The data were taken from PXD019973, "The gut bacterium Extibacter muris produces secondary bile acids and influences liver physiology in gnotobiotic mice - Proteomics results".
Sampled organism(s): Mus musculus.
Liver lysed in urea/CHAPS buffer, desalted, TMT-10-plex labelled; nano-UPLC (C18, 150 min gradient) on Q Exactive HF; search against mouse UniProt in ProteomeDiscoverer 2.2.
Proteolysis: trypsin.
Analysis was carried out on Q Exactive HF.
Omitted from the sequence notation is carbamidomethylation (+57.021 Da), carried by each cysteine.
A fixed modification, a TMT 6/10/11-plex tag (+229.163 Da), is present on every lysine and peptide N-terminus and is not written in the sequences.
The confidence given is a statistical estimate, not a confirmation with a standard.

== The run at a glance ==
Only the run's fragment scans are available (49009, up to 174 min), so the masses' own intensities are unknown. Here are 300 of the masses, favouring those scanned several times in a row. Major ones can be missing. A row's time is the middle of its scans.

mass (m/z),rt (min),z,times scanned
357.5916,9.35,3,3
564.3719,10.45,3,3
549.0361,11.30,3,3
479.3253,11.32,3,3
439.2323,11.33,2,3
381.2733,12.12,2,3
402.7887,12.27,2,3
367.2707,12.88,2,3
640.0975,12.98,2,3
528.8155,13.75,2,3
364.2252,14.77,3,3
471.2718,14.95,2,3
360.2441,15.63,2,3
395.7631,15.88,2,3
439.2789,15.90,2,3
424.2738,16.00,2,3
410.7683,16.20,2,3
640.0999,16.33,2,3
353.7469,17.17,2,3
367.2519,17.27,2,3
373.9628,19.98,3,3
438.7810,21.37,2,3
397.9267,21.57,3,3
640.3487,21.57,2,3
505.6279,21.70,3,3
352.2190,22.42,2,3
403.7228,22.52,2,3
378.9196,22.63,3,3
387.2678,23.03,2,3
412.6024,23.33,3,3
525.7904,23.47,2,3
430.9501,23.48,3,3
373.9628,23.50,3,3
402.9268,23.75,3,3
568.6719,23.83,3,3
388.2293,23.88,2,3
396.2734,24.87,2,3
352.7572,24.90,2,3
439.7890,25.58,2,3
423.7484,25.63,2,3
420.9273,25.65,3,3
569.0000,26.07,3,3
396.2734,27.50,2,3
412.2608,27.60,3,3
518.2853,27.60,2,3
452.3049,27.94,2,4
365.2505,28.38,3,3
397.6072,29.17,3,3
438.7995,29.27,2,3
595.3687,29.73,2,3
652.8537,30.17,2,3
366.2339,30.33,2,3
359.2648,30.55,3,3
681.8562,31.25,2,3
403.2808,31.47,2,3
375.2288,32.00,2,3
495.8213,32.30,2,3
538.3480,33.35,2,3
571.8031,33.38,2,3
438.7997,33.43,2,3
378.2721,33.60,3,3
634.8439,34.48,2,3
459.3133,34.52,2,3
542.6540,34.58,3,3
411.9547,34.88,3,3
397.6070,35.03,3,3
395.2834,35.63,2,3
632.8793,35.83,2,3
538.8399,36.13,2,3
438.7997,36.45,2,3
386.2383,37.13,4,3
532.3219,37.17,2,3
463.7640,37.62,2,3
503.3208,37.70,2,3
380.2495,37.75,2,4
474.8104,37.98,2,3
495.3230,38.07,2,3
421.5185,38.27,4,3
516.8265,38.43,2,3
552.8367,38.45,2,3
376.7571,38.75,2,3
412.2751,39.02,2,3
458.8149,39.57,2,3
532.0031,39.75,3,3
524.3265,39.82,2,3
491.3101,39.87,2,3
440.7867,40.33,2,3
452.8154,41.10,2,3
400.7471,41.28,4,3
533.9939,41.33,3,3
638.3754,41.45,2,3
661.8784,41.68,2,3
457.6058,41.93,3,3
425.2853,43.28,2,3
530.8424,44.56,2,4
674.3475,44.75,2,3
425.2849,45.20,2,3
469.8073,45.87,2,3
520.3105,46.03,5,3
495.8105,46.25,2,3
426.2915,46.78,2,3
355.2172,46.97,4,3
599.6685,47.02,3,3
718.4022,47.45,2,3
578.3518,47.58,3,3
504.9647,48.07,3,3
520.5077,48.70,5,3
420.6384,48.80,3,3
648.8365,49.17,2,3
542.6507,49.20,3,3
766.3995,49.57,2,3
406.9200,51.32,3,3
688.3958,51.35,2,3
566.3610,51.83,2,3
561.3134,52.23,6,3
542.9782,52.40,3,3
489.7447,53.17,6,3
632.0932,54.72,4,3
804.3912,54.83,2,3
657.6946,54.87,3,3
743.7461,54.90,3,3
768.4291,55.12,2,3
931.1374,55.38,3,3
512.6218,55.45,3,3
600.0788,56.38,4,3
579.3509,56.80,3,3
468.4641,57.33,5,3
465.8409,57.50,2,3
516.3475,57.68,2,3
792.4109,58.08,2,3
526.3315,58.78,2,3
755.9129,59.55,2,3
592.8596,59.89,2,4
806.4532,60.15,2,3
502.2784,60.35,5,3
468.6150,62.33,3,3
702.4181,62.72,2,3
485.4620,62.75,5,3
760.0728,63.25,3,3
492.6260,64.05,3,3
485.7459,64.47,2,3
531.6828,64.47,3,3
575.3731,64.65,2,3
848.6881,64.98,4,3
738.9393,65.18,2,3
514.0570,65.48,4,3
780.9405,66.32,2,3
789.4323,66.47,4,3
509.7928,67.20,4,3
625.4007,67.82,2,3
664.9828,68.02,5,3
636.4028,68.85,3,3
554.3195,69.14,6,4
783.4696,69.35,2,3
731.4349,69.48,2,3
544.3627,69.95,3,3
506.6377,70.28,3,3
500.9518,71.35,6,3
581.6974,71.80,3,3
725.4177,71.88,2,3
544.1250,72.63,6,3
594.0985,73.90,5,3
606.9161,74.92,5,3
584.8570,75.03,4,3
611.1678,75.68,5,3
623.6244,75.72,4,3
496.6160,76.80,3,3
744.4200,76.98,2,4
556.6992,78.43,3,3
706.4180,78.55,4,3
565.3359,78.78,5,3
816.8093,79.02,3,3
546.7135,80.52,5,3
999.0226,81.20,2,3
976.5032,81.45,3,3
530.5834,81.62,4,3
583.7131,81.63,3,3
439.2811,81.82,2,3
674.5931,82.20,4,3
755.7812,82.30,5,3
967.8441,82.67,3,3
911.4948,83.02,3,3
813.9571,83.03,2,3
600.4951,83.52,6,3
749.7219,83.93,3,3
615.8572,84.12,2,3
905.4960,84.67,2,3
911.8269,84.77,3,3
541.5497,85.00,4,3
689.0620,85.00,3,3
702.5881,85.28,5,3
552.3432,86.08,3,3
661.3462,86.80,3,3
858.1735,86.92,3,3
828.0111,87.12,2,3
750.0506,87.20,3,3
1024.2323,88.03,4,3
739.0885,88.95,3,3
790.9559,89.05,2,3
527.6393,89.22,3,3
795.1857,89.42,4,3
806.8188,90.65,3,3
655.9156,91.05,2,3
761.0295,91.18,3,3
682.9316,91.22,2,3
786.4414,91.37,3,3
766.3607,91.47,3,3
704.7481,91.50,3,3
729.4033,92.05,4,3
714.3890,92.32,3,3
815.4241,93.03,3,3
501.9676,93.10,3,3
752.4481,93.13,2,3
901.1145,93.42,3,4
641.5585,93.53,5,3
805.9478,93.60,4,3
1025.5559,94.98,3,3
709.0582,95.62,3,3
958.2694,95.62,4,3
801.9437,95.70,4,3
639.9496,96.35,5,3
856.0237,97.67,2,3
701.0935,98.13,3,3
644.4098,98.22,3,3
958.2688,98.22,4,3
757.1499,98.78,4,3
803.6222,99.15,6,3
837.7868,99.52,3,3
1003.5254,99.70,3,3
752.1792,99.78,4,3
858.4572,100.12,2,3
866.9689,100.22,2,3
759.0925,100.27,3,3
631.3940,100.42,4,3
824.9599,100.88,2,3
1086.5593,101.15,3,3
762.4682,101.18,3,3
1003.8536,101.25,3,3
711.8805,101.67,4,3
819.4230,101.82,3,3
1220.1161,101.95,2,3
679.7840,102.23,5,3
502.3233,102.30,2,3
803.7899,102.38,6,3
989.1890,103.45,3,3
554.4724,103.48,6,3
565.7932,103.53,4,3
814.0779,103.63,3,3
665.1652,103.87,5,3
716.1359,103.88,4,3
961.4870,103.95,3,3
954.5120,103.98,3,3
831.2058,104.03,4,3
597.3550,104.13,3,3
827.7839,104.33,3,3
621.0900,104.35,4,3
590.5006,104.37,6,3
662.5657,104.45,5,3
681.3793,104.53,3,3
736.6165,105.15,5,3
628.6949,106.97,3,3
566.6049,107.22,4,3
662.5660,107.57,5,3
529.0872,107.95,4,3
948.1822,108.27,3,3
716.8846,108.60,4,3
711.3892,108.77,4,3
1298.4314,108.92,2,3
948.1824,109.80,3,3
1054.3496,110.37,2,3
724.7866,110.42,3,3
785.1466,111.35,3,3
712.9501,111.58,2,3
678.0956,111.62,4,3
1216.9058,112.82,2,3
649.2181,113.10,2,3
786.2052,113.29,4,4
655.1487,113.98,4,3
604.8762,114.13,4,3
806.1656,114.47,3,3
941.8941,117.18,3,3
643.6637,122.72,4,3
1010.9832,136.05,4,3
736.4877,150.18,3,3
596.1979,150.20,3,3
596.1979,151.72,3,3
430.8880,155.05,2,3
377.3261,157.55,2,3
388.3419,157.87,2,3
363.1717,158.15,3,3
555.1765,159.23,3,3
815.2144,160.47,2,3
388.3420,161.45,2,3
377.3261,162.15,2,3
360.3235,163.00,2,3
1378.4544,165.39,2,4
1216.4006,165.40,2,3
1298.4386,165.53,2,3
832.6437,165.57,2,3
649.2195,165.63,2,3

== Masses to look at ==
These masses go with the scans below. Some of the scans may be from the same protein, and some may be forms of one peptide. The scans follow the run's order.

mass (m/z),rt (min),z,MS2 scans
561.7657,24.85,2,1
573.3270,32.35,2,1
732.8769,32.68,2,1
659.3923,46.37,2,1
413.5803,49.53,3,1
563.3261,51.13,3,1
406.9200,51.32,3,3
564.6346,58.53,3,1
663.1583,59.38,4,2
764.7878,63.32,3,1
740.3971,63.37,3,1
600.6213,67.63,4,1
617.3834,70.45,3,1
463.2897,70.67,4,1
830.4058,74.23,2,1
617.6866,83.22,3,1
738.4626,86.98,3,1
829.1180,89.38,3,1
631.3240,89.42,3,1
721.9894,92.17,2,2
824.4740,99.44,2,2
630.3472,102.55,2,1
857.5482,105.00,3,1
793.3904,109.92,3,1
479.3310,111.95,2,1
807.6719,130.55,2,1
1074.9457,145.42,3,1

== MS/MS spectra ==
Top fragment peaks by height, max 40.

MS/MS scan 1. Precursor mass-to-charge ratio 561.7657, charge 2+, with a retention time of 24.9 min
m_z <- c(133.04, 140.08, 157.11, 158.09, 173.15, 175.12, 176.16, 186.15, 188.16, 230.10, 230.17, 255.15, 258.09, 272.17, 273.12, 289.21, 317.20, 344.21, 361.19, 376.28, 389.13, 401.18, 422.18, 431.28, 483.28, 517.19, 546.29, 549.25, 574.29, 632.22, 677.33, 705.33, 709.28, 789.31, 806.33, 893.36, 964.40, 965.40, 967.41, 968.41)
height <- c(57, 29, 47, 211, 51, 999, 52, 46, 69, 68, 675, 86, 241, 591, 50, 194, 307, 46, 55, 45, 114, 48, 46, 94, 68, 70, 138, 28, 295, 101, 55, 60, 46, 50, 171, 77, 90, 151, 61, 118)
What each peak is: 175.12: y1, 549.25: y4, 709.28: y5, 806.33: y6, 317.20: b1, 574.29: b3, 705.33: b4, 157.11: y1-H2O, 158.09: y1-NH3, 273.12: y2-NH3, 401.18: y3-NH3, 789.31: y6-NH3, 289.21: a1, 546.29: a3, 677.33: a4, 230.10: internal-PC-CO, 258.09: internal-PC, 389.13: internal-PCM, 517.19: internal-PCMQ, 632.22: internal-PCMQD, 133.04: immonium C(cam), 230.17: intact tag
Ranked matches:
- SPCMQDR [0.99]
From: Cytochrome P450 2C29 (Cyp2c29, Q64458) (or a close relative)

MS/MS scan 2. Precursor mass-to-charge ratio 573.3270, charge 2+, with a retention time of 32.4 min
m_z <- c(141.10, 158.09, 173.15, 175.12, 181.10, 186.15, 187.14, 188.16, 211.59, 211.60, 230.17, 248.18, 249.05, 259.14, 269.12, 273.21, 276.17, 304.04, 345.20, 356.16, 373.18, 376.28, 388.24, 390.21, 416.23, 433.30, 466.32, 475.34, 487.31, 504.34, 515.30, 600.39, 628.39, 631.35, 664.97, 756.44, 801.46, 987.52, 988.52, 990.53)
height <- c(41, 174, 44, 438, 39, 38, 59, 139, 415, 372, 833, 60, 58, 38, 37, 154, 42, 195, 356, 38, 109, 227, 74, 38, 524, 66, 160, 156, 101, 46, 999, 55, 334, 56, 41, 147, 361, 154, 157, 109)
What each peak is: 175.12: y1, 276.17: y2, 390.21: y3, 631.35: y5, 801.46: y7, 345.20: b1, 416.23: b2, 515.30: b3, 628.39: b4, 756.44: b5, 158.09: y1-NH3, 259.14: y2-NH3, 373.18: y3-NH3, 388.24: a2, 487.31: a3, 600.39: a4, 230.17: intact tag
Ranked matches:
- DAVIQNTR [0.99]
From: Long-chain fatty acid transport protein 5 (Slc27a5, Q4LDG0)

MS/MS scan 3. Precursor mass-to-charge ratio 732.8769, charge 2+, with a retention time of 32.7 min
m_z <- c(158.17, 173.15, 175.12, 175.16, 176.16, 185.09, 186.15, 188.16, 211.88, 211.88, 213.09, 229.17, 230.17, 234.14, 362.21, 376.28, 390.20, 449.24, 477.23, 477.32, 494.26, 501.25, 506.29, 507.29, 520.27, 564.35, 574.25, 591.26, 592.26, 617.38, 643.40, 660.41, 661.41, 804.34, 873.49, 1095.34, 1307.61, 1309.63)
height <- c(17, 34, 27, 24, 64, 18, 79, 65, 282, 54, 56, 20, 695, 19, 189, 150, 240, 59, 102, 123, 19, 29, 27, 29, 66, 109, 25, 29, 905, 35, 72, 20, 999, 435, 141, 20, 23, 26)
What each peak is: 376.28: y1, 477.32: y2, 564.35: y3, 661.41: y4, 873.49: y6, 390.20: b1, 477.23: b2, 592.26: b3, 804.34: b5, 643.40: y4-H2O, 574.25: b3-H2O, 362.21: a1, 449.24: a2, 185.09: internal-PS, 213.09: internal-DP, 230.17: intact tag
Ranked matches:
- CSDPDPSTK [0.99]
From: Lactoylglutathione lyase (Glo1, Q9CPU0)

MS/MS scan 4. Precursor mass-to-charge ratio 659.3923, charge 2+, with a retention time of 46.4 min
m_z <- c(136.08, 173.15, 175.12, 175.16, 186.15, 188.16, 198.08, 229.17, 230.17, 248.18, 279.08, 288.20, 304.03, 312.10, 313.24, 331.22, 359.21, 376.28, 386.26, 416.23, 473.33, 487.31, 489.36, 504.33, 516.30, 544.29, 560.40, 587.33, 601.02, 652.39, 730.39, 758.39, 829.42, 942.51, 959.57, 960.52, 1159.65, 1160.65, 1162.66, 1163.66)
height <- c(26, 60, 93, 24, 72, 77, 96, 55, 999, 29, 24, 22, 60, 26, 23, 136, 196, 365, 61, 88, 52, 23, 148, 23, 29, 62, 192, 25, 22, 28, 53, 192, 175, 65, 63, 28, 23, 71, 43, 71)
What each peak is: 376.28: y1, 489.36: y2, 560.40: y3, 959.57: y7, 359.21: b1, 416.23: b2, 544.29: b3, 758.39: b5, 829.42: b6, 942.51: b7, 331.22: a1, 516.30: a3, 730.39: a5, 230.17: intact tag
Ranked matches:
- EGQDVALK [0.99]
From: Large ribosomal subunit protein mL54 (Mrpl54, Q9CPW3)

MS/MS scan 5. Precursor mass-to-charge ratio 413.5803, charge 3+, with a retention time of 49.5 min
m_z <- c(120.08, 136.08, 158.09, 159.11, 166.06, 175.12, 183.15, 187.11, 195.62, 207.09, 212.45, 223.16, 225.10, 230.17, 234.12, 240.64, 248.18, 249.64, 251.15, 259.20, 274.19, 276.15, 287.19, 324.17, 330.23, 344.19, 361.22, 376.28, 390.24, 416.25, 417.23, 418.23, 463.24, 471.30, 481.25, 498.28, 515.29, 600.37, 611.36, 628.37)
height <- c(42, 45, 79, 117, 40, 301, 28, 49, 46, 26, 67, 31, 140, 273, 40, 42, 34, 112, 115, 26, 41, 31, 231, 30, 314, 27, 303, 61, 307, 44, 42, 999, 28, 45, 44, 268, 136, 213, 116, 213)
What each peak is: 175.12: y1, 274.19: y2, 361.22: y3, 498.28: y4, 249.64: y4(2+), 611.36: y5, 287.19: b1, 418.23: b2, 515.29: b3, 628.37: b4, 158.09: y1-NH3, 344.19: y3-NH3, 481.25: y4-NH3, 240.64: y4-H2O(2+), 259.20: a1, 390.24: a2, 600.37: a4, 159.11: internal-SV-CO, 187.11: internal-SV, 207.09: internal-HS-H2O, 223.16: internal-LH-CO, 225.10: internal-HS, 251.15: internal-LH, 324.17: internal-HSV, 230.17: intact tag
Ranked matches:
- GMPLLHSVR [0.99]
From: Long-chain fatty acid transport protein 5 (Slc27a5, Q4LDG0)

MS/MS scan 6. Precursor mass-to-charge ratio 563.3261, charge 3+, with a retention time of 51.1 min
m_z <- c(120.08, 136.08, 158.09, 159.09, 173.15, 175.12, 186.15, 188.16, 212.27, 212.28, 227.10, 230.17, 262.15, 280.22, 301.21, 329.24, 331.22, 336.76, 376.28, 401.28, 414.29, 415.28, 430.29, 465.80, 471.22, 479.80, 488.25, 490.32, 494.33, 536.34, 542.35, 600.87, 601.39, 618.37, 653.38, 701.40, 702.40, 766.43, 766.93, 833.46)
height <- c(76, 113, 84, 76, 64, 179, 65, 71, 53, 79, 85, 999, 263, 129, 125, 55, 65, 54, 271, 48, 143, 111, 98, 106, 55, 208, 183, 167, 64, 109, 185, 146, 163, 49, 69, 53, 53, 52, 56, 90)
What each peak is: 175.12: y1, 262.15: y2, 488.25: y4, 415.28: b3(2+), 479.80: b4(2+), 536.34: b5(2+), 600.87: b6(2+), 158.09: y1-NH3, 471.22: y4-NH3, 230.17: intact tag
Ranked matches:
- KLEELEPESR [0.99]
From: Large ribosomal subunit protein mL54 (Mrpl54, Q9CPW3)

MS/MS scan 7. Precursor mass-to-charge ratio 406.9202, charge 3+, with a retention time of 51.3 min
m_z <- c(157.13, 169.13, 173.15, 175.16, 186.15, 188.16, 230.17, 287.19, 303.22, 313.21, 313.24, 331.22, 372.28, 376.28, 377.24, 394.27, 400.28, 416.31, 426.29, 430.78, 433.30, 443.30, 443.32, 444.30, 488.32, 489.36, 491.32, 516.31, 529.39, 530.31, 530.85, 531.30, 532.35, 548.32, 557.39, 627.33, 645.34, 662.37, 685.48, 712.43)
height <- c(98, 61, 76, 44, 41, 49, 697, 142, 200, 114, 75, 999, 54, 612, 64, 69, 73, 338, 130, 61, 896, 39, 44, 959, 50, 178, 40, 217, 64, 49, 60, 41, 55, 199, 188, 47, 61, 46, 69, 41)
What each peak is: 376.28: y1, 433.30: y2, 548.32: y3, 287.19: b1, 400.28: b2, 530.31: y3-H2O, 531.30: y3-NH3, 372.28: a2, 230.17: intact tag
Ranked matches:
- GLSLADGK [0.75]
From: Collagen alpha-2(XI) chain (Col11a2, Q64739), if the peptide is right

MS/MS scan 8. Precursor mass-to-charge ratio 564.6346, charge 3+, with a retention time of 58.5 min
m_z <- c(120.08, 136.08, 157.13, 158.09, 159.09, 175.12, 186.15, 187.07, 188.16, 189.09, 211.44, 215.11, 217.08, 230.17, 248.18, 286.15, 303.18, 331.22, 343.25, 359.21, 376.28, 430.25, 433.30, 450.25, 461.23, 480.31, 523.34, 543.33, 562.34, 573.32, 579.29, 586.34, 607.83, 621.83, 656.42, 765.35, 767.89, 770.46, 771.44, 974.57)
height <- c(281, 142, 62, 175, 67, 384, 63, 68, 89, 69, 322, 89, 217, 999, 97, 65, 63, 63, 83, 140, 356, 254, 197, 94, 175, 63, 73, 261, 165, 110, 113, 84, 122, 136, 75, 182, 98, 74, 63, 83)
What each peak is: 175.12: y1, 303.18: y3, 450.25: y4, 579.29: y5, 765.35: y7, 461.23: y8(2+), 359.21: b1, 430.25: b2, 543.33: b3, 656.42: b4, 771.44: b5, 621.83: b9(2+), 158.09: y1-NH3, 215.11: y2-NH3, 286.15: y3-NH3, 331.22: a1, 187.07: internal-GE, 120.08: immonium F, 230.17: intact tag
Ranked matches:
- EALIDRGEEFAGR [0.99]
From: Cytochrome P450 2C29 (Cyp2c29, Q64458)

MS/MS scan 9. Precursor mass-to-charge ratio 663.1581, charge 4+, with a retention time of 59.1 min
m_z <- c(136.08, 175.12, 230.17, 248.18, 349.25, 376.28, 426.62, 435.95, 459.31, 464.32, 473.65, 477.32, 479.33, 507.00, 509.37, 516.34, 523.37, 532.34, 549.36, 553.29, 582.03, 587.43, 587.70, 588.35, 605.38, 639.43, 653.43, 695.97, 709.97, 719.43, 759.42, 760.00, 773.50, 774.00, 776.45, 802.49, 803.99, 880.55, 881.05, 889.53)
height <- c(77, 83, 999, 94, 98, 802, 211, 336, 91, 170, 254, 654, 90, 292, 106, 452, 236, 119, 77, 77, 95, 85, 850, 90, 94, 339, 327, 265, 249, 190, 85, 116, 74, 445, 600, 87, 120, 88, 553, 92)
What each peak is: 376.28: y1, 477.32: y2, 605.38: y3, 719.43: y5, 776.45: y6, 889.53: y7, 587.43: b1, 523.37: b3(2+), 349.25: b3(3+), 653.43: b5(2+), 435.95: b5(3+), 709.97: b6(2+), 473.65: b6(3+), 774.00: b7(2+), 516.34: b7(3+), 549.36: b8(3+), 881.05: b9(2+), 587.70: b9(3+), 459.31: y2-H2O, 588.35: y3-NH3, 759.42: y6-NH3, 136.08: immonium Y, 230.17: intact tag
Ranked matches:
- KTKPYIQVDIGGGQTK [0.99]
From: Endoplasmic reticulum chaperone BiP (Hspa5, P20029)

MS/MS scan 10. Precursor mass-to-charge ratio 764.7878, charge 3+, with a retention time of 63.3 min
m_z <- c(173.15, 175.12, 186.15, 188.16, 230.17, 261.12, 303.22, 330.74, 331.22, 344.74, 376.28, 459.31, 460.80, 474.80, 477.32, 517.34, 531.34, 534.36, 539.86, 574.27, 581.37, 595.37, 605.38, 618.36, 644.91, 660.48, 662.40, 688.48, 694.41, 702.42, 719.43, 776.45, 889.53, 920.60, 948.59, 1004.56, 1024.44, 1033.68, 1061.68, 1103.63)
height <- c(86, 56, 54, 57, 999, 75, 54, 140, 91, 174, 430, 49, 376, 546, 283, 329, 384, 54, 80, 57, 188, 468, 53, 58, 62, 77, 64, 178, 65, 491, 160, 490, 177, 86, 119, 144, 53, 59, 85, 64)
Against scan 9, the neutral mass is about 357.26 Da lighter. The peaks in common include scan 9's y1, y2, y3, y5, y6 and y7. Moved by the same mass, divided by the ion's charge: scan 9's b3(2+) to 344.74 (b2(2+) here), b5(2+) to 474.80 (b4(2+) here), b6(2+) to 531.34 (b5(2+) here), b7(2+) to 595.37 (b6(2+) here), b9(2+) to 702.42 (b8(2+) here).
What each peak is: 376.28: y1, 477.32: y2, 605.38: y3, 662.40: y4, 719.43: y5, 776.45: y6, 889.53: y7, 1004.56: y8, 1103.63: y9, 331.22: b1, 688.48: b2, 344.74: b2(2+), 948.59: b4, 474.80: b4(2+), 1061.68: b5, 531.34: b5(2+), 595.37: b6(2+), 644.91: b7(2+), 702.42: b8(2+), 459.31: y2-H2O, 303.22: a1, 660.48: a2, 920.60: a4, 1033.68: a5, 261.12: internal-PY, 230.17: intact tag
Ranked matches:
- TKPYIQVDIGGGQTK [0.99]
From: Endoplasmic reticulum chaperone BiP (Hspa5, P20029)

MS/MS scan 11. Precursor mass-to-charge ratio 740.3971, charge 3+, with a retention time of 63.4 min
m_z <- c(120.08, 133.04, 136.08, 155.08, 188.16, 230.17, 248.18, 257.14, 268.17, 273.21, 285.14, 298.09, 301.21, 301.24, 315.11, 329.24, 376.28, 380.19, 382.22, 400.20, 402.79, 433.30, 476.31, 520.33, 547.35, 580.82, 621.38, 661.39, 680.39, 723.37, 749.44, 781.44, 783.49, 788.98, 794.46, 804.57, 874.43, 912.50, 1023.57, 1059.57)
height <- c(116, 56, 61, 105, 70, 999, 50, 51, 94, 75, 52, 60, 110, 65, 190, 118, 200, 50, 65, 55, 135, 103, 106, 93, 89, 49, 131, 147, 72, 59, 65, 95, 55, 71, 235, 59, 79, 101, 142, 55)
What each peak is: 376.28: y1, 433.30: y2, 520.33: y3, 621.38: y4, 749.44: y5, 912.50: y6, 1059.57: y7, 301.21: b1, 680.39: b5, 781.44: b6, 1023.57: b8, 580.82: b9(2+), 273.21: a1, 380.19: internal-LEH, 120.08: immonium F, 136.08: immonium Y, 230.17: intact tag
Ranked matches:
- APPNATLEHFYQTSGK [0.99]
From: Ceramide synthase 2 (Cers2, Q924Z4)

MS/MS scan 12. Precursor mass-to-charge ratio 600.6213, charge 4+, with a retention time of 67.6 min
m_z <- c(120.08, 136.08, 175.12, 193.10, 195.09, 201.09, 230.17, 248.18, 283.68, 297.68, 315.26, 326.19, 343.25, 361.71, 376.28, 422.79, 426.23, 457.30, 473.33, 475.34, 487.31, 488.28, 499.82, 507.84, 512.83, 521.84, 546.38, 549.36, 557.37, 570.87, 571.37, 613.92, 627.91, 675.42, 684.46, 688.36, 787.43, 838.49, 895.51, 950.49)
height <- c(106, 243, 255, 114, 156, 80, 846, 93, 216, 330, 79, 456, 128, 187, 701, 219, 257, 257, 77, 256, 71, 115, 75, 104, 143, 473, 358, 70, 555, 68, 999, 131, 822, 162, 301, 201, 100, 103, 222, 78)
What each peak is: 376.28: y1, 475.34: y2, 546.38: y3, 675.42: y4, 838.49: y5, 895.51: y6, 343.25: b1, 487.31: b3, 422.79: b4(2+), 521.84: b6(2+), 571.37: b7(2+), 627.91: b8(2+), 684.46: b9(2+), 512.83: b6-H2O(2+), 315.26: a1, 195.09: internal-HG, 201.09: internal-EA, 136.08: immonium Y, 230.17: intact tag
Ranked matches:
- LGSKPTVILHGYEAVK [0.99]
From: Cytochrome P450 2C29 (Cyp2c29, Q64458)

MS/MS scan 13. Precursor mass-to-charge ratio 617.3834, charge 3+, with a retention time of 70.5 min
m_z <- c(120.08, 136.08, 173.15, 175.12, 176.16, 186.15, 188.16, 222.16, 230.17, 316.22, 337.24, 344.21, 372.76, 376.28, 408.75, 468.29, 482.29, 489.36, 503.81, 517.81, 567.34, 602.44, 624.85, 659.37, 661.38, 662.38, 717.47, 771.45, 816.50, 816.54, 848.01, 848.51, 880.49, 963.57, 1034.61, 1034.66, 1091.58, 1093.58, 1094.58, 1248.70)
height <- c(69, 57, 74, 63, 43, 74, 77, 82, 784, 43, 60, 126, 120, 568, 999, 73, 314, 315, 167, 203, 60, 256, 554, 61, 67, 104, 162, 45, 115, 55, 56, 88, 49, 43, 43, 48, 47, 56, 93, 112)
What each peak is: 376.28: y1, 489.36: y2, 602.44: y3, 717.47: y4, 816.54: y5, 344.21: b1, 816.50: b3, 408.75: b3(2+), 963.57: b4, 482.29: b4(2+), 1034.61: b5, 517.81: b5(2+), 567.34: b6(2+), 1248.70: b7, 624.85: b7(2+), 316.22: a1, 120.08: immonium F, 230.17: intact tag
Ranked matches:
- NKDFAVDIIK [0.99]
From: Inorganic pyrophosphatase (Ppa1, Q9D819)

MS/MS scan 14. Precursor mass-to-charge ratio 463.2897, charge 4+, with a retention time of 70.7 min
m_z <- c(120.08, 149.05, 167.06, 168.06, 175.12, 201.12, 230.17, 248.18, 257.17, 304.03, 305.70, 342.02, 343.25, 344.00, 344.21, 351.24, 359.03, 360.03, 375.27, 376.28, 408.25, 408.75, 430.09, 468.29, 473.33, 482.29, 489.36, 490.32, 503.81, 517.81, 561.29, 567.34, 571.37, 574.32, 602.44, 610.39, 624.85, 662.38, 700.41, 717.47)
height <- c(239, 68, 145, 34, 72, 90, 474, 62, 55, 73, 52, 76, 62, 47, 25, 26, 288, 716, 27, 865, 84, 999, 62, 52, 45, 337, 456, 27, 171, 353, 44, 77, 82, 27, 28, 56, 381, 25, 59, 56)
Same neutral mass as scan 13, in a different charge state and at about the same time. Shared peaks include scan 13's b4(2+), b5(2+), b6(2+), b7(2+), y1, y2, y3 and y4.
What each peak is: 376.28: y1, 489.36: y2, 602.44: y3, 717.47: y4, 344.21: b1, 351.24: b2(2+), 408.75: b3(2+), 482.29: b4(2+), 517.81: b5(2+), 567.34: b6(2+), 624.85: b7(2+), 120.08: immonium F, 230.17: intact tag
Ranked matches:
- NKDFAVDIIK [0.99]
From: Inorganic pyrophosphatase (Ppa1, Q9D819)

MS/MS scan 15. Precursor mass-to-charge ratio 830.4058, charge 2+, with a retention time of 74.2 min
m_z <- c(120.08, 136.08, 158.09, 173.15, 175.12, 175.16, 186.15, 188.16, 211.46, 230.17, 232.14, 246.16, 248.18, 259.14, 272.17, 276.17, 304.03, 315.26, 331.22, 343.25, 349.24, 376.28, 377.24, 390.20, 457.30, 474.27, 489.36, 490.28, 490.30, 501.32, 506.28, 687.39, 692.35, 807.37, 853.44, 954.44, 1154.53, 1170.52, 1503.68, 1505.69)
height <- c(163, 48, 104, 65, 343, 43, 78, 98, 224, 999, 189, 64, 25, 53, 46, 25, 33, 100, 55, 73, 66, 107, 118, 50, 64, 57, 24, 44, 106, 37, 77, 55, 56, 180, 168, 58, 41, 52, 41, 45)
What each peak is: 175.12: y1, 276.17: y2, 490.30: y4, 853.44: y7, 1154.53: y10, 377.24: b1, 506.28: b2, 692.35: b4, 807.37: b5, 954.44: b6, 1170.52: b8, 158.09: y1-NH3, 259.14: y2-NH3, 349.24: a1, 120.08: immonium F, 230.17: intact tag
Ranked matches:
- FEGEDFSETLTR [0.99]
From: Endoplasmic reticulum chaperone BiP (Hspa5, P20029)

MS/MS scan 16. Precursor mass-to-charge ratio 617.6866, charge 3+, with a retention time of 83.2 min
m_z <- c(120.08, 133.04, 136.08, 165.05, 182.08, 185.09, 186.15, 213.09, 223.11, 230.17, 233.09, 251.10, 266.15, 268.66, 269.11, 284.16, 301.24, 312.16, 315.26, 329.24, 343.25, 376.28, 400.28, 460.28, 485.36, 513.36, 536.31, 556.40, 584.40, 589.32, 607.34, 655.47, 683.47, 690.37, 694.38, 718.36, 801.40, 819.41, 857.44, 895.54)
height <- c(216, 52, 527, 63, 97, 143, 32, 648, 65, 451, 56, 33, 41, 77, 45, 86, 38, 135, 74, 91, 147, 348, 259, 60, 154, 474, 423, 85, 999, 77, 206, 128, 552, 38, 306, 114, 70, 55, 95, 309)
What each peak is: 376.28: y1, 536.31: y2, 268.66: y2(2+), 607.34: y3, 694.38: y4, 857.44: y5, 343.25: b1, 400.28: b2, 513.36: b3, 584.40: b4, 683.47: b5, 895.54: b7, 315.26: a1, 485.36: a3, 556.40: a4, 655.47: a5, 185.09: internal-PD-CO, 213.09: internal-PD, 223.11: internal-YS-CO, 233.09: internal-YS-H2O, 251.10: internal-YS, 312.16: internal-VPD, 133.04: immonium C(cam), 136.08: immonium Y, 230.17: intact tag
Ranked matches:
- IGIAVPDVYSACK [0.99]
From: Lactoylglutathione lyase (Glo1, Q9CPU0)

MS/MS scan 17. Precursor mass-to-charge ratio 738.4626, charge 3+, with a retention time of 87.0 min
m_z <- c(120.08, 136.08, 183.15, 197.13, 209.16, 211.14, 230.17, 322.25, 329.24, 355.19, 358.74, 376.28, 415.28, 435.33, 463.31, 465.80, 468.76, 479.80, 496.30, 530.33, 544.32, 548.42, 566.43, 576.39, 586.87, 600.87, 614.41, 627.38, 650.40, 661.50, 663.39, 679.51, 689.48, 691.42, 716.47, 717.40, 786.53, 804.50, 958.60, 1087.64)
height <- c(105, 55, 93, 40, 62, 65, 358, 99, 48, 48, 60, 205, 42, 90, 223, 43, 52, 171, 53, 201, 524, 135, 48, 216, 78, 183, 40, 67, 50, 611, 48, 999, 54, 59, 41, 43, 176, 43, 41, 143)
What each peak is: 376.28: y1, 463.31: y2, 576.39: y3, 689.48: y4, 786.53: y5, 716.47: b2, 358.74: b2(2+), 415.28: b3(2+), 958.60: b4, 479.80: b4(2+), 1087.64: b5, 544.32: b5(2+), 600.87: b6(2+), 650.40: b7(2+), 230.17: intact tag
Ranked matches:
- KELEEIVQPIISK [0.99]
From: Endoplasmic reticulum chaperone BiP (Hspa5, P20029)

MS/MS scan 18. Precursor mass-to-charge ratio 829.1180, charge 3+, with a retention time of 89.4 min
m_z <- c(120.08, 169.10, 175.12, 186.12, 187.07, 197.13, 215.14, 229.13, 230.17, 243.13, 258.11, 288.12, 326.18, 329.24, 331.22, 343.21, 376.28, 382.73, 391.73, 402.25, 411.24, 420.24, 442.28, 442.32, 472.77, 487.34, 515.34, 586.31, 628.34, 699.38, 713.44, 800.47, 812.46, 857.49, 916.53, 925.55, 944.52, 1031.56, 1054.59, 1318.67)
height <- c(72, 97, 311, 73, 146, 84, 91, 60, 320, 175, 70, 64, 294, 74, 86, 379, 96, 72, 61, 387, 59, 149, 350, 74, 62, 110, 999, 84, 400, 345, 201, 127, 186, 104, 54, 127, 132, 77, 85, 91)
What each peak is: 175.12: y1, 343.21: y3, 442.28: y4, 628.34: y6, 699.38: y7, 812.46: y8, 925.55: y9, 1054.59: y10, 331.22: b1, 402.25: b2, 515.34: b3, 713.44: b5, 800.47: b6, 857.49: b7, 944.52: b8, 1031.56: b9, 1318.67: b12, 229.13: y2-NH3, 326.18: y3-NH3, 487.34: a3, 916.53: a8, 169.10: internal-PA, 187.07: internal-GE, 197.13: internal-VP, 215.14: internal-EL-CO, 243.13: internal-EL, 258.11: internal-AGE, 288.12: internal-TGE, 230.17: intact tag
Ranked matches:
- TALPTSGSSTGELELLAGEVPAR [0.99]
From: Epsin-1 (Epn1, Q80VP1)

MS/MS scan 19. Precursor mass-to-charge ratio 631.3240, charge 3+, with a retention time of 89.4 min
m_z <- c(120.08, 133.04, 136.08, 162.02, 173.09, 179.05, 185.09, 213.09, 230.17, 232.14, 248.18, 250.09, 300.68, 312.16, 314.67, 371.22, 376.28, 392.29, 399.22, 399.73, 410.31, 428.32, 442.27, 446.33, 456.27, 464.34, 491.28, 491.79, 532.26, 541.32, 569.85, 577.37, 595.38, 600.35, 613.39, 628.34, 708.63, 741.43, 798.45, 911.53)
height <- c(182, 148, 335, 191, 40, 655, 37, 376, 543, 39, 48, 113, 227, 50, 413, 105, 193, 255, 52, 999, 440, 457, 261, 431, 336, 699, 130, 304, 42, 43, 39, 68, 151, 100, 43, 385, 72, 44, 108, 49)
What each peak is: 179.05: y1, 250.09: y2, 491.28: b3, 628.34: b4, 314.67: b4(2+), 741.43: b5, 371.22: b5(2+), 798.45: b6, 399.73: b6(2+), 911.53: b7, 456.27: b7(2+), 491.79: b8(2+), 541.32: b9(2+), 600.35: a4, 185.09: internal-PD-CO, 213.09: internal-PD, 312.16: internal-VPD, 120.08: immonium F, 133.04: immonium C(cam), 136.08: immonium Y, 230.17: intact tag
Ranked matches:
- GFGHIGIAVPDVYSAC [0.99]
From: Lactoylglutathione lyase (Glo1, Q9CPU0)

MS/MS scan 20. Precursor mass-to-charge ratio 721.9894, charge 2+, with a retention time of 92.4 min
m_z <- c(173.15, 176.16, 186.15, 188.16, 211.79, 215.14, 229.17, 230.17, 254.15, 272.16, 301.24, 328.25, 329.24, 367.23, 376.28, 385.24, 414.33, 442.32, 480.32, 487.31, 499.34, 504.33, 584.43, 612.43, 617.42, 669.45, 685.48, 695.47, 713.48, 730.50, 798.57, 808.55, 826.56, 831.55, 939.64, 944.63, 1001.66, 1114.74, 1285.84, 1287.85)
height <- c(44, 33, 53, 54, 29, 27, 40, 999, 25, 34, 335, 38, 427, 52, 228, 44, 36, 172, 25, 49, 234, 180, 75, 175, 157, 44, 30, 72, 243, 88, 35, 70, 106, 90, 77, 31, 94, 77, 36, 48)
What each peak is: 376.28: y1, 504.33: y2, 617.42: y3, 730.50: y4, 831.55: y5, 944.63: y6, 1001.66: y7, 1114.74: y8, 329.24: b1, 442.32: b2, 499.34: b3, 612.43: b4, 713.48: b5, 826.56: b6, 939.64: b7, 487.31: y2-NH3, 695.47: b5-H2O, 808.55: b6-H2O, 301.24: a1, 414.33: a2, 584.43: a4, 685.48: a5, 798.57: a6, 215.14: internal-LT, 254.15: internal-GLT-H2O, 272.16: internal-GLT, 385.24: internal-LGLT, 230.17: intact tag
Ranked matches:
- VLGLTLLQK [0.99]
From: Lactoylglutathione lyase (Glo1, Q9CPU0)

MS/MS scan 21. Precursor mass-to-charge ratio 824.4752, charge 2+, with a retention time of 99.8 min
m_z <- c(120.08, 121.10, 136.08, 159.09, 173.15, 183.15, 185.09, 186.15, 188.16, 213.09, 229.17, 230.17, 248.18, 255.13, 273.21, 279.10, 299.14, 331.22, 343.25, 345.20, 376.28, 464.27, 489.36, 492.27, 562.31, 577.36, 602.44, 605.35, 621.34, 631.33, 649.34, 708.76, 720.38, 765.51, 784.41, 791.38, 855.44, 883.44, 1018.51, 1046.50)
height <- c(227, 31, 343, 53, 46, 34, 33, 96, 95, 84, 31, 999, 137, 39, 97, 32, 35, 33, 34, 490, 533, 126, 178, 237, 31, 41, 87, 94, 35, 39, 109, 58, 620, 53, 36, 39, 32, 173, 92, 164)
What each peak is: 376.28: y1, 489.36: y2, 602.44: y3, 765.51: y4, 345.20: b1, 492.27: b2, 605.35: b3, 720.38: b4, 883.44: b5, 1046.50: b6, 464.27: a2, 577.36: a3, 855.44: a5, 1018.51: a6, 279.10: internal-DY, 120.08: immonium F, 136.08: immonium Y, 230.17: intact tag
Ranked matches:
- DFIDYYLIK [0.99]
From: Cytochrome P450 2C29 (Cyp2c29, Q64458) (or a close relative)

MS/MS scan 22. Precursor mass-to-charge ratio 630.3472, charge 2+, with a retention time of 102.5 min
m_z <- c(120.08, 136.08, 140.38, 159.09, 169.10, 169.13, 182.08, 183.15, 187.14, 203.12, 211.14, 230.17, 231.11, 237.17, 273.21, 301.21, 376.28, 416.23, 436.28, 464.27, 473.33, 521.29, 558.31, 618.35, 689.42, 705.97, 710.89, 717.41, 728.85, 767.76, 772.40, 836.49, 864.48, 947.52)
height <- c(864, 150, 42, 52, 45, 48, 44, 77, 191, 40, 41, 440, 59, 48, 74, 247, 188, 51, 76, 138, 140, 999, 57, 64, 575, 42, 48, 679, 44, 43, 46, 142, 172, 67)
What each peak is: 182.08: y1, 301.21: b1, 464.27: b2, 521.29: b3, 618.35: b4, 717.41: b5, 864.48: b6, 947.52: b7-H2O, 273.21: a1, 436.28: a2, 689.42: a5, 836.49: a6, 120.08: immonium F, 136.08: immonium Y, 230.17: intact tag
Ranked matches:
- AYGPVFTLY [0.99]
From: Cytochrome P450 2C29 (Cyp2c29, Q64458) (or a close relative)

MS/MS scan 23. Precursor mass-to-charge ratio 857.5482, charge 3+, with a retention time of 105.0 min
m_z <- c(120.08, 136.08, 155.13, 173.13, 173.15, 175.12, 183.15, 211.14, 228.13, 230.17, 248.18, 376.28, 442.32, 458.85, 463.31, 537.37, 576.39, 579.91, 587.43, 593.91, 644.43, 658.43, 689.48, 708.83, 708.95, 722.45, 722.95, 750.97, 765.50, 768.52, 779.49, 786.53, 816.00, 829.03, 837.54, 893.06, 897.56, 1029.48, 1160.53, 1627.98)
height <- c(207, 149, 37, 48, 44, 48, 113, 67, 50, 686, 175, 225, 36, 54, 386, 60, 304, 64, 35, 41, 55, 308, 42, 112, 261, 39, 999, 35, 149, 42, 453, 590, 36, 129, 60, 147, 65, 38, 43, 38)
Against scan 17, this peptide measures about 357.26 Da heavier. Shared peaks include scan 17's y1, y2, y3, y4 and y5. Moved by the same mass, divided by the ion's charge: scan 17's b2(2+) to 537.37 (b3(2+) here), b3(2+) to 593.91 (b4(2+) here), b4(2+) to 658.43 (b5(2+) here), b5(2+) to 722.95 (b6(2+) here), b6(2+) to 779.49 (b7(2+) here).
What each peak is: 376.28: y1, 463.31: y2, 576.39: y3, 689.48: y4, 786.53: y5, 587.43: b1, 537.37: b3(2+), 593.91: b4(2+), 658.43: b5(2+), 722.95: b6(2+), 779.49: b7(2+), 829.03: b8(2+), 893.06: b9(2+), 768.52: y5-H2O, 897.56: y6-NH3, 183.15: internal-PI-CO, 211.14: internal-PI, 228.13: internal-VQ, 230.17: intact tag
Ranked matches:
- KKELEEIVQPIISK [0.99]
From: Endoplasmic reticulum chaperone BiP (Hspa5, P20029)

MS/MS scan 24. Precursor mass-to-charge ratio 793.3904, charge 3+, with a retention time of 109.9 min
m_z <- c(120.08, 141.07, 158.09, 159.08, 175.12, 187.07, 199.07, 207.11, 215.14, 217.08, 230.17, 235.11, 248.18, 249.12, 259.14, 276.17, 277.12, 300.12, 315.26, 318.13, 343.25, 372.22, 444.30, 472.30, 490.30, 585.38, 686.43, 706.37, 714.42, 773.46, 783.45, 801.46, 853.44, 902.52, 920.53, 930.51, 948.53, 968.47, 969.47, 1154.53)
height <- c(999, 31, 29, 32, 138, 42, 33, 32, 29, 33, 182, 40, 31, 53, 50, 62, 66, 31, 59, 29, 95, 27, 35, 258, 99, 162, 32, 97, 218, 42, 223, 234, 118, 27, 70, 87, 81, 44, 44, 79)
Relative to scan 15, this peptide measures about 718.35 Da heavier. Recurring here: scan 15's y1, y2, y4, y7 and y10.
What each peak is: 175.12: y1, 276.17: y2, 490.30: y4, 706.37: y6, 853.44: y7, 968.47: y8, 1154.53: y10, 343.25: b1, 472.30: b2, 585.38: b3, 714.42: b4, 801.46: b5, 948.53: b6, 158.09: y1-NH3, 259.14: y2-NH3, 372.22: y3-NH3, 783.45: b5-H2O, 930.51: b6-H2O, 315.26: a1, 444.30: a2, 686.43: a4, 773.46: a5, 920.53: a6, 159.08: internal-EG-CO, 187.07: internal-EG, 199.07: internal-ES-H2O, 207.11: internal-SF-CO, 215.14: internal-TL, 217.08: internal-ES, 235.11: internal-SF, 249.12: internal-FE-CO, 277.12: internal-FE, 300.12: internal-SET-H2O, 318.13: internal-SET, 120.08: immonium F, 230.17: intact tag, 969.47: y8 M+1
Ranked matches:
- IEIESFFEGEDFSETLTR [0.99]
From: Endoplasmic reticulum chaperone BiP (Hspa5, P20029)

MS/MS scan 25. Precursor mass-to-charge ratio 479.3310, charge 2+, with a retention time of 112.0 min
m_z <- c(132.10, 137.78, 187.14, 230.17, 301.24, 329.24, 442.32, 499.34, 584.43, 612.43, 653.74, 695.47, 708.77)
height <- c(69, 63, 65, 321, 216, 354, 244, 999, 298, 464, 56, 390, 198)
Relative to scan 20, this peptide measures about 485.32 Da lighter. The peaks in common include that scan's b1, b2, b3 and b4. Shifted by that mass: scan 20's y3 to 132.10 (y1 here).
What each peak is: 132.10: y1, 329.24: b1, 442.32: b2, 499.34: b3, 612.43: b4, 695.47: b5-H2O, 301.24: a1, 584.43: a4, 230.17: intact tag
Ranked matches:
- VLGLTLL [0.98]
From: Lactoylglutathione lyase (Glo1, Q9CPU0) (or a close relative)

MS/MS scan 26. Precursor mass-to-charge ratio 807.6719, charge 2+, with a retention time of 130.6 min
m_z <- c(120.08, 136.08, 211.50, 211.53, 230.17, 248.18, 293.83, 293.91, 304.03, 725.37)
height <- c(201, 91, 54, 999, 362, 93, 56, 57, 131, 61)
What each peak is: no ion series assigned
Ranked matches: unidentified

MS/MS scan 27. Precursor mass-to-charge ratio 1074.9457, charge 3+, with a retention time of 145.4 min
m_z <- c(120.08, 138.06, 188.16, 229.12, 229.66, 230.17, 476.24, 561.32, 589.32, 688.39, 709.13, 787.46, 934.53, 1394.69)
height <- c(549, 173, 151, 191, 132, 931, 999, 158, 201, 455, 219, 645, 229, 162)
What each peak is: 476.24: b2, 589.32: b3, 688.39: b4, 787.46: b5, 934.53: b6, 561.32: a3, 229.12: internal-DL, 120.08: immonium F, 230.17: intact tag
Ranked matches:
- MDLVVFLALTLSCLILLSLWRQSSGR as its M+2 isotope [0.60]
From: Cytochrome P450 2C29 (Cyp2c29, Q64458), if the peptide is right

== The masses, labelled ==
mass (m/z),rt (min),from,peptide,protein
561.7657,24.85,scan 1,SPCMQDR,Cyp2c29 (or a close relative)
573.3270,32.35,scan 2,DAVIQNTR,Slc27a5
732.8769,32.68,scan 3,CSDPDPSTK,Glo1
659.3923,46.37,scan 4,EGQDVALK,Mrpl54
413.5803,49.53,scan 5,GMPLLHSVR,Slc27a5
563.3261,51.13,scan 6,KLEELEPESR,Mrpl54
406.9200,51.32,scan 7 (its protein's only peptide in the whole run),GLSLADGK (uncertain),"Col11a2, if the peptide is right (rests on one peptide)"
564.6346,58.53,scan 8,EALIDRGEEFAGR,Cyp2c29
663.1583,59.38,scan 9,KTKPYIQVDIGGGQTK,Hspa5
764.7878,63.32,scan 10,TKPYIQVDIGGGQTK,Hspa5
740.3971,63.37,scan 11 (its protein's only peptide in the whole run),APPNATLEHFYQTSGK,Cers2 (rests on one peptide)
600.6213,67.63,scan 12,LGSKPTVILHGYEAVK,Cyp2c29
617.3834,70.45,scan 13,NKDFAVDIIK,Ppa1
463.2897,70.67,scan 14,NKDFAVDIIK,Ppa1
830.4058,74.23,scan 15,FEGEDFSETLTR,Hspa5
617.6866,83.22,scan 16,IGIAVPDVYSACK,Glo1
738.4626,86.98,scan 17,KELEEIVQPIISK,Hspa5
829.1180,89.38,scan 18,TALPTSGSSTGELELLAGEVPAR,Epn1
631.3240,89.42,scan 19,GFGHIGIAVPDVYSAC,Glo1
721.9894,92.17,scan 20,VLGLTLLQK,Glo1
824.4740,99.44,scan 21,DFIDYYLIK,Cyp2c29 (or a close relative)
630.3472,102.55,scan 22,AYGPVFTLY,Cyp2c29 (or a close relative)
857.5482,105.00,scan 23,KKELEEIVQPIISK,Hspa5
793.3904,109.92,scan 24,IEIESFFEGEDFSETLTR,Hspa5
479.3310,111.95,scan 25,VLGLTLL,Glo1 (or a close relative)
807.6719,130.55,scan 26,unknown,-
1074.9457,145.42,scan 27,MDLVVFLALTLSCLILLSLWRQSSGR as its M+2 isotope (uncertain),"Cyp2c29, if the peptide is right"

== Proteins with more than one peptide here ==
- Scans 1, 8, 12, 21 and 22: 5 peptides of Cytochrome P450 2C29 (Cyp2c29, Q64458). These scans cover residues 60-97, 262-270 and 336-342 of its 490 residues. 3 of the peptides could also come from a close relative. Scan 27 may belong here too.
- Scans 2 and 5: 2 peptides of Long-chain fatty acid transport protein 5 (Slc27a5, Q4LDG0). These scans cover residues 164-171 and 209-217 of its 689 residues.
- Scans 3, 16, 19, 20 and 25: 5 peptides of Lactoylglutathione lyase (Glo1, Q9CPU0). These scans cover residues 20-28, 52-60 and 124-140 of its 184 residues. 1 of the peptides could also come from a close relative.
- Scans 4 and 6: 2 peptides of Large ribosomal subunit protein mL54 (Mrpl54, Q9CPW3). These scans cover residues 77-84 and 103-112 of its 135 residues.
- Scans 9, 10, 15, 17, 23 and 24: 6 peptides of Endoplasmic reticulum chaperone BiP (Hspa5, P20029). These scans cover residues 124-139, 308-325 and 621-634 of its 655 residues.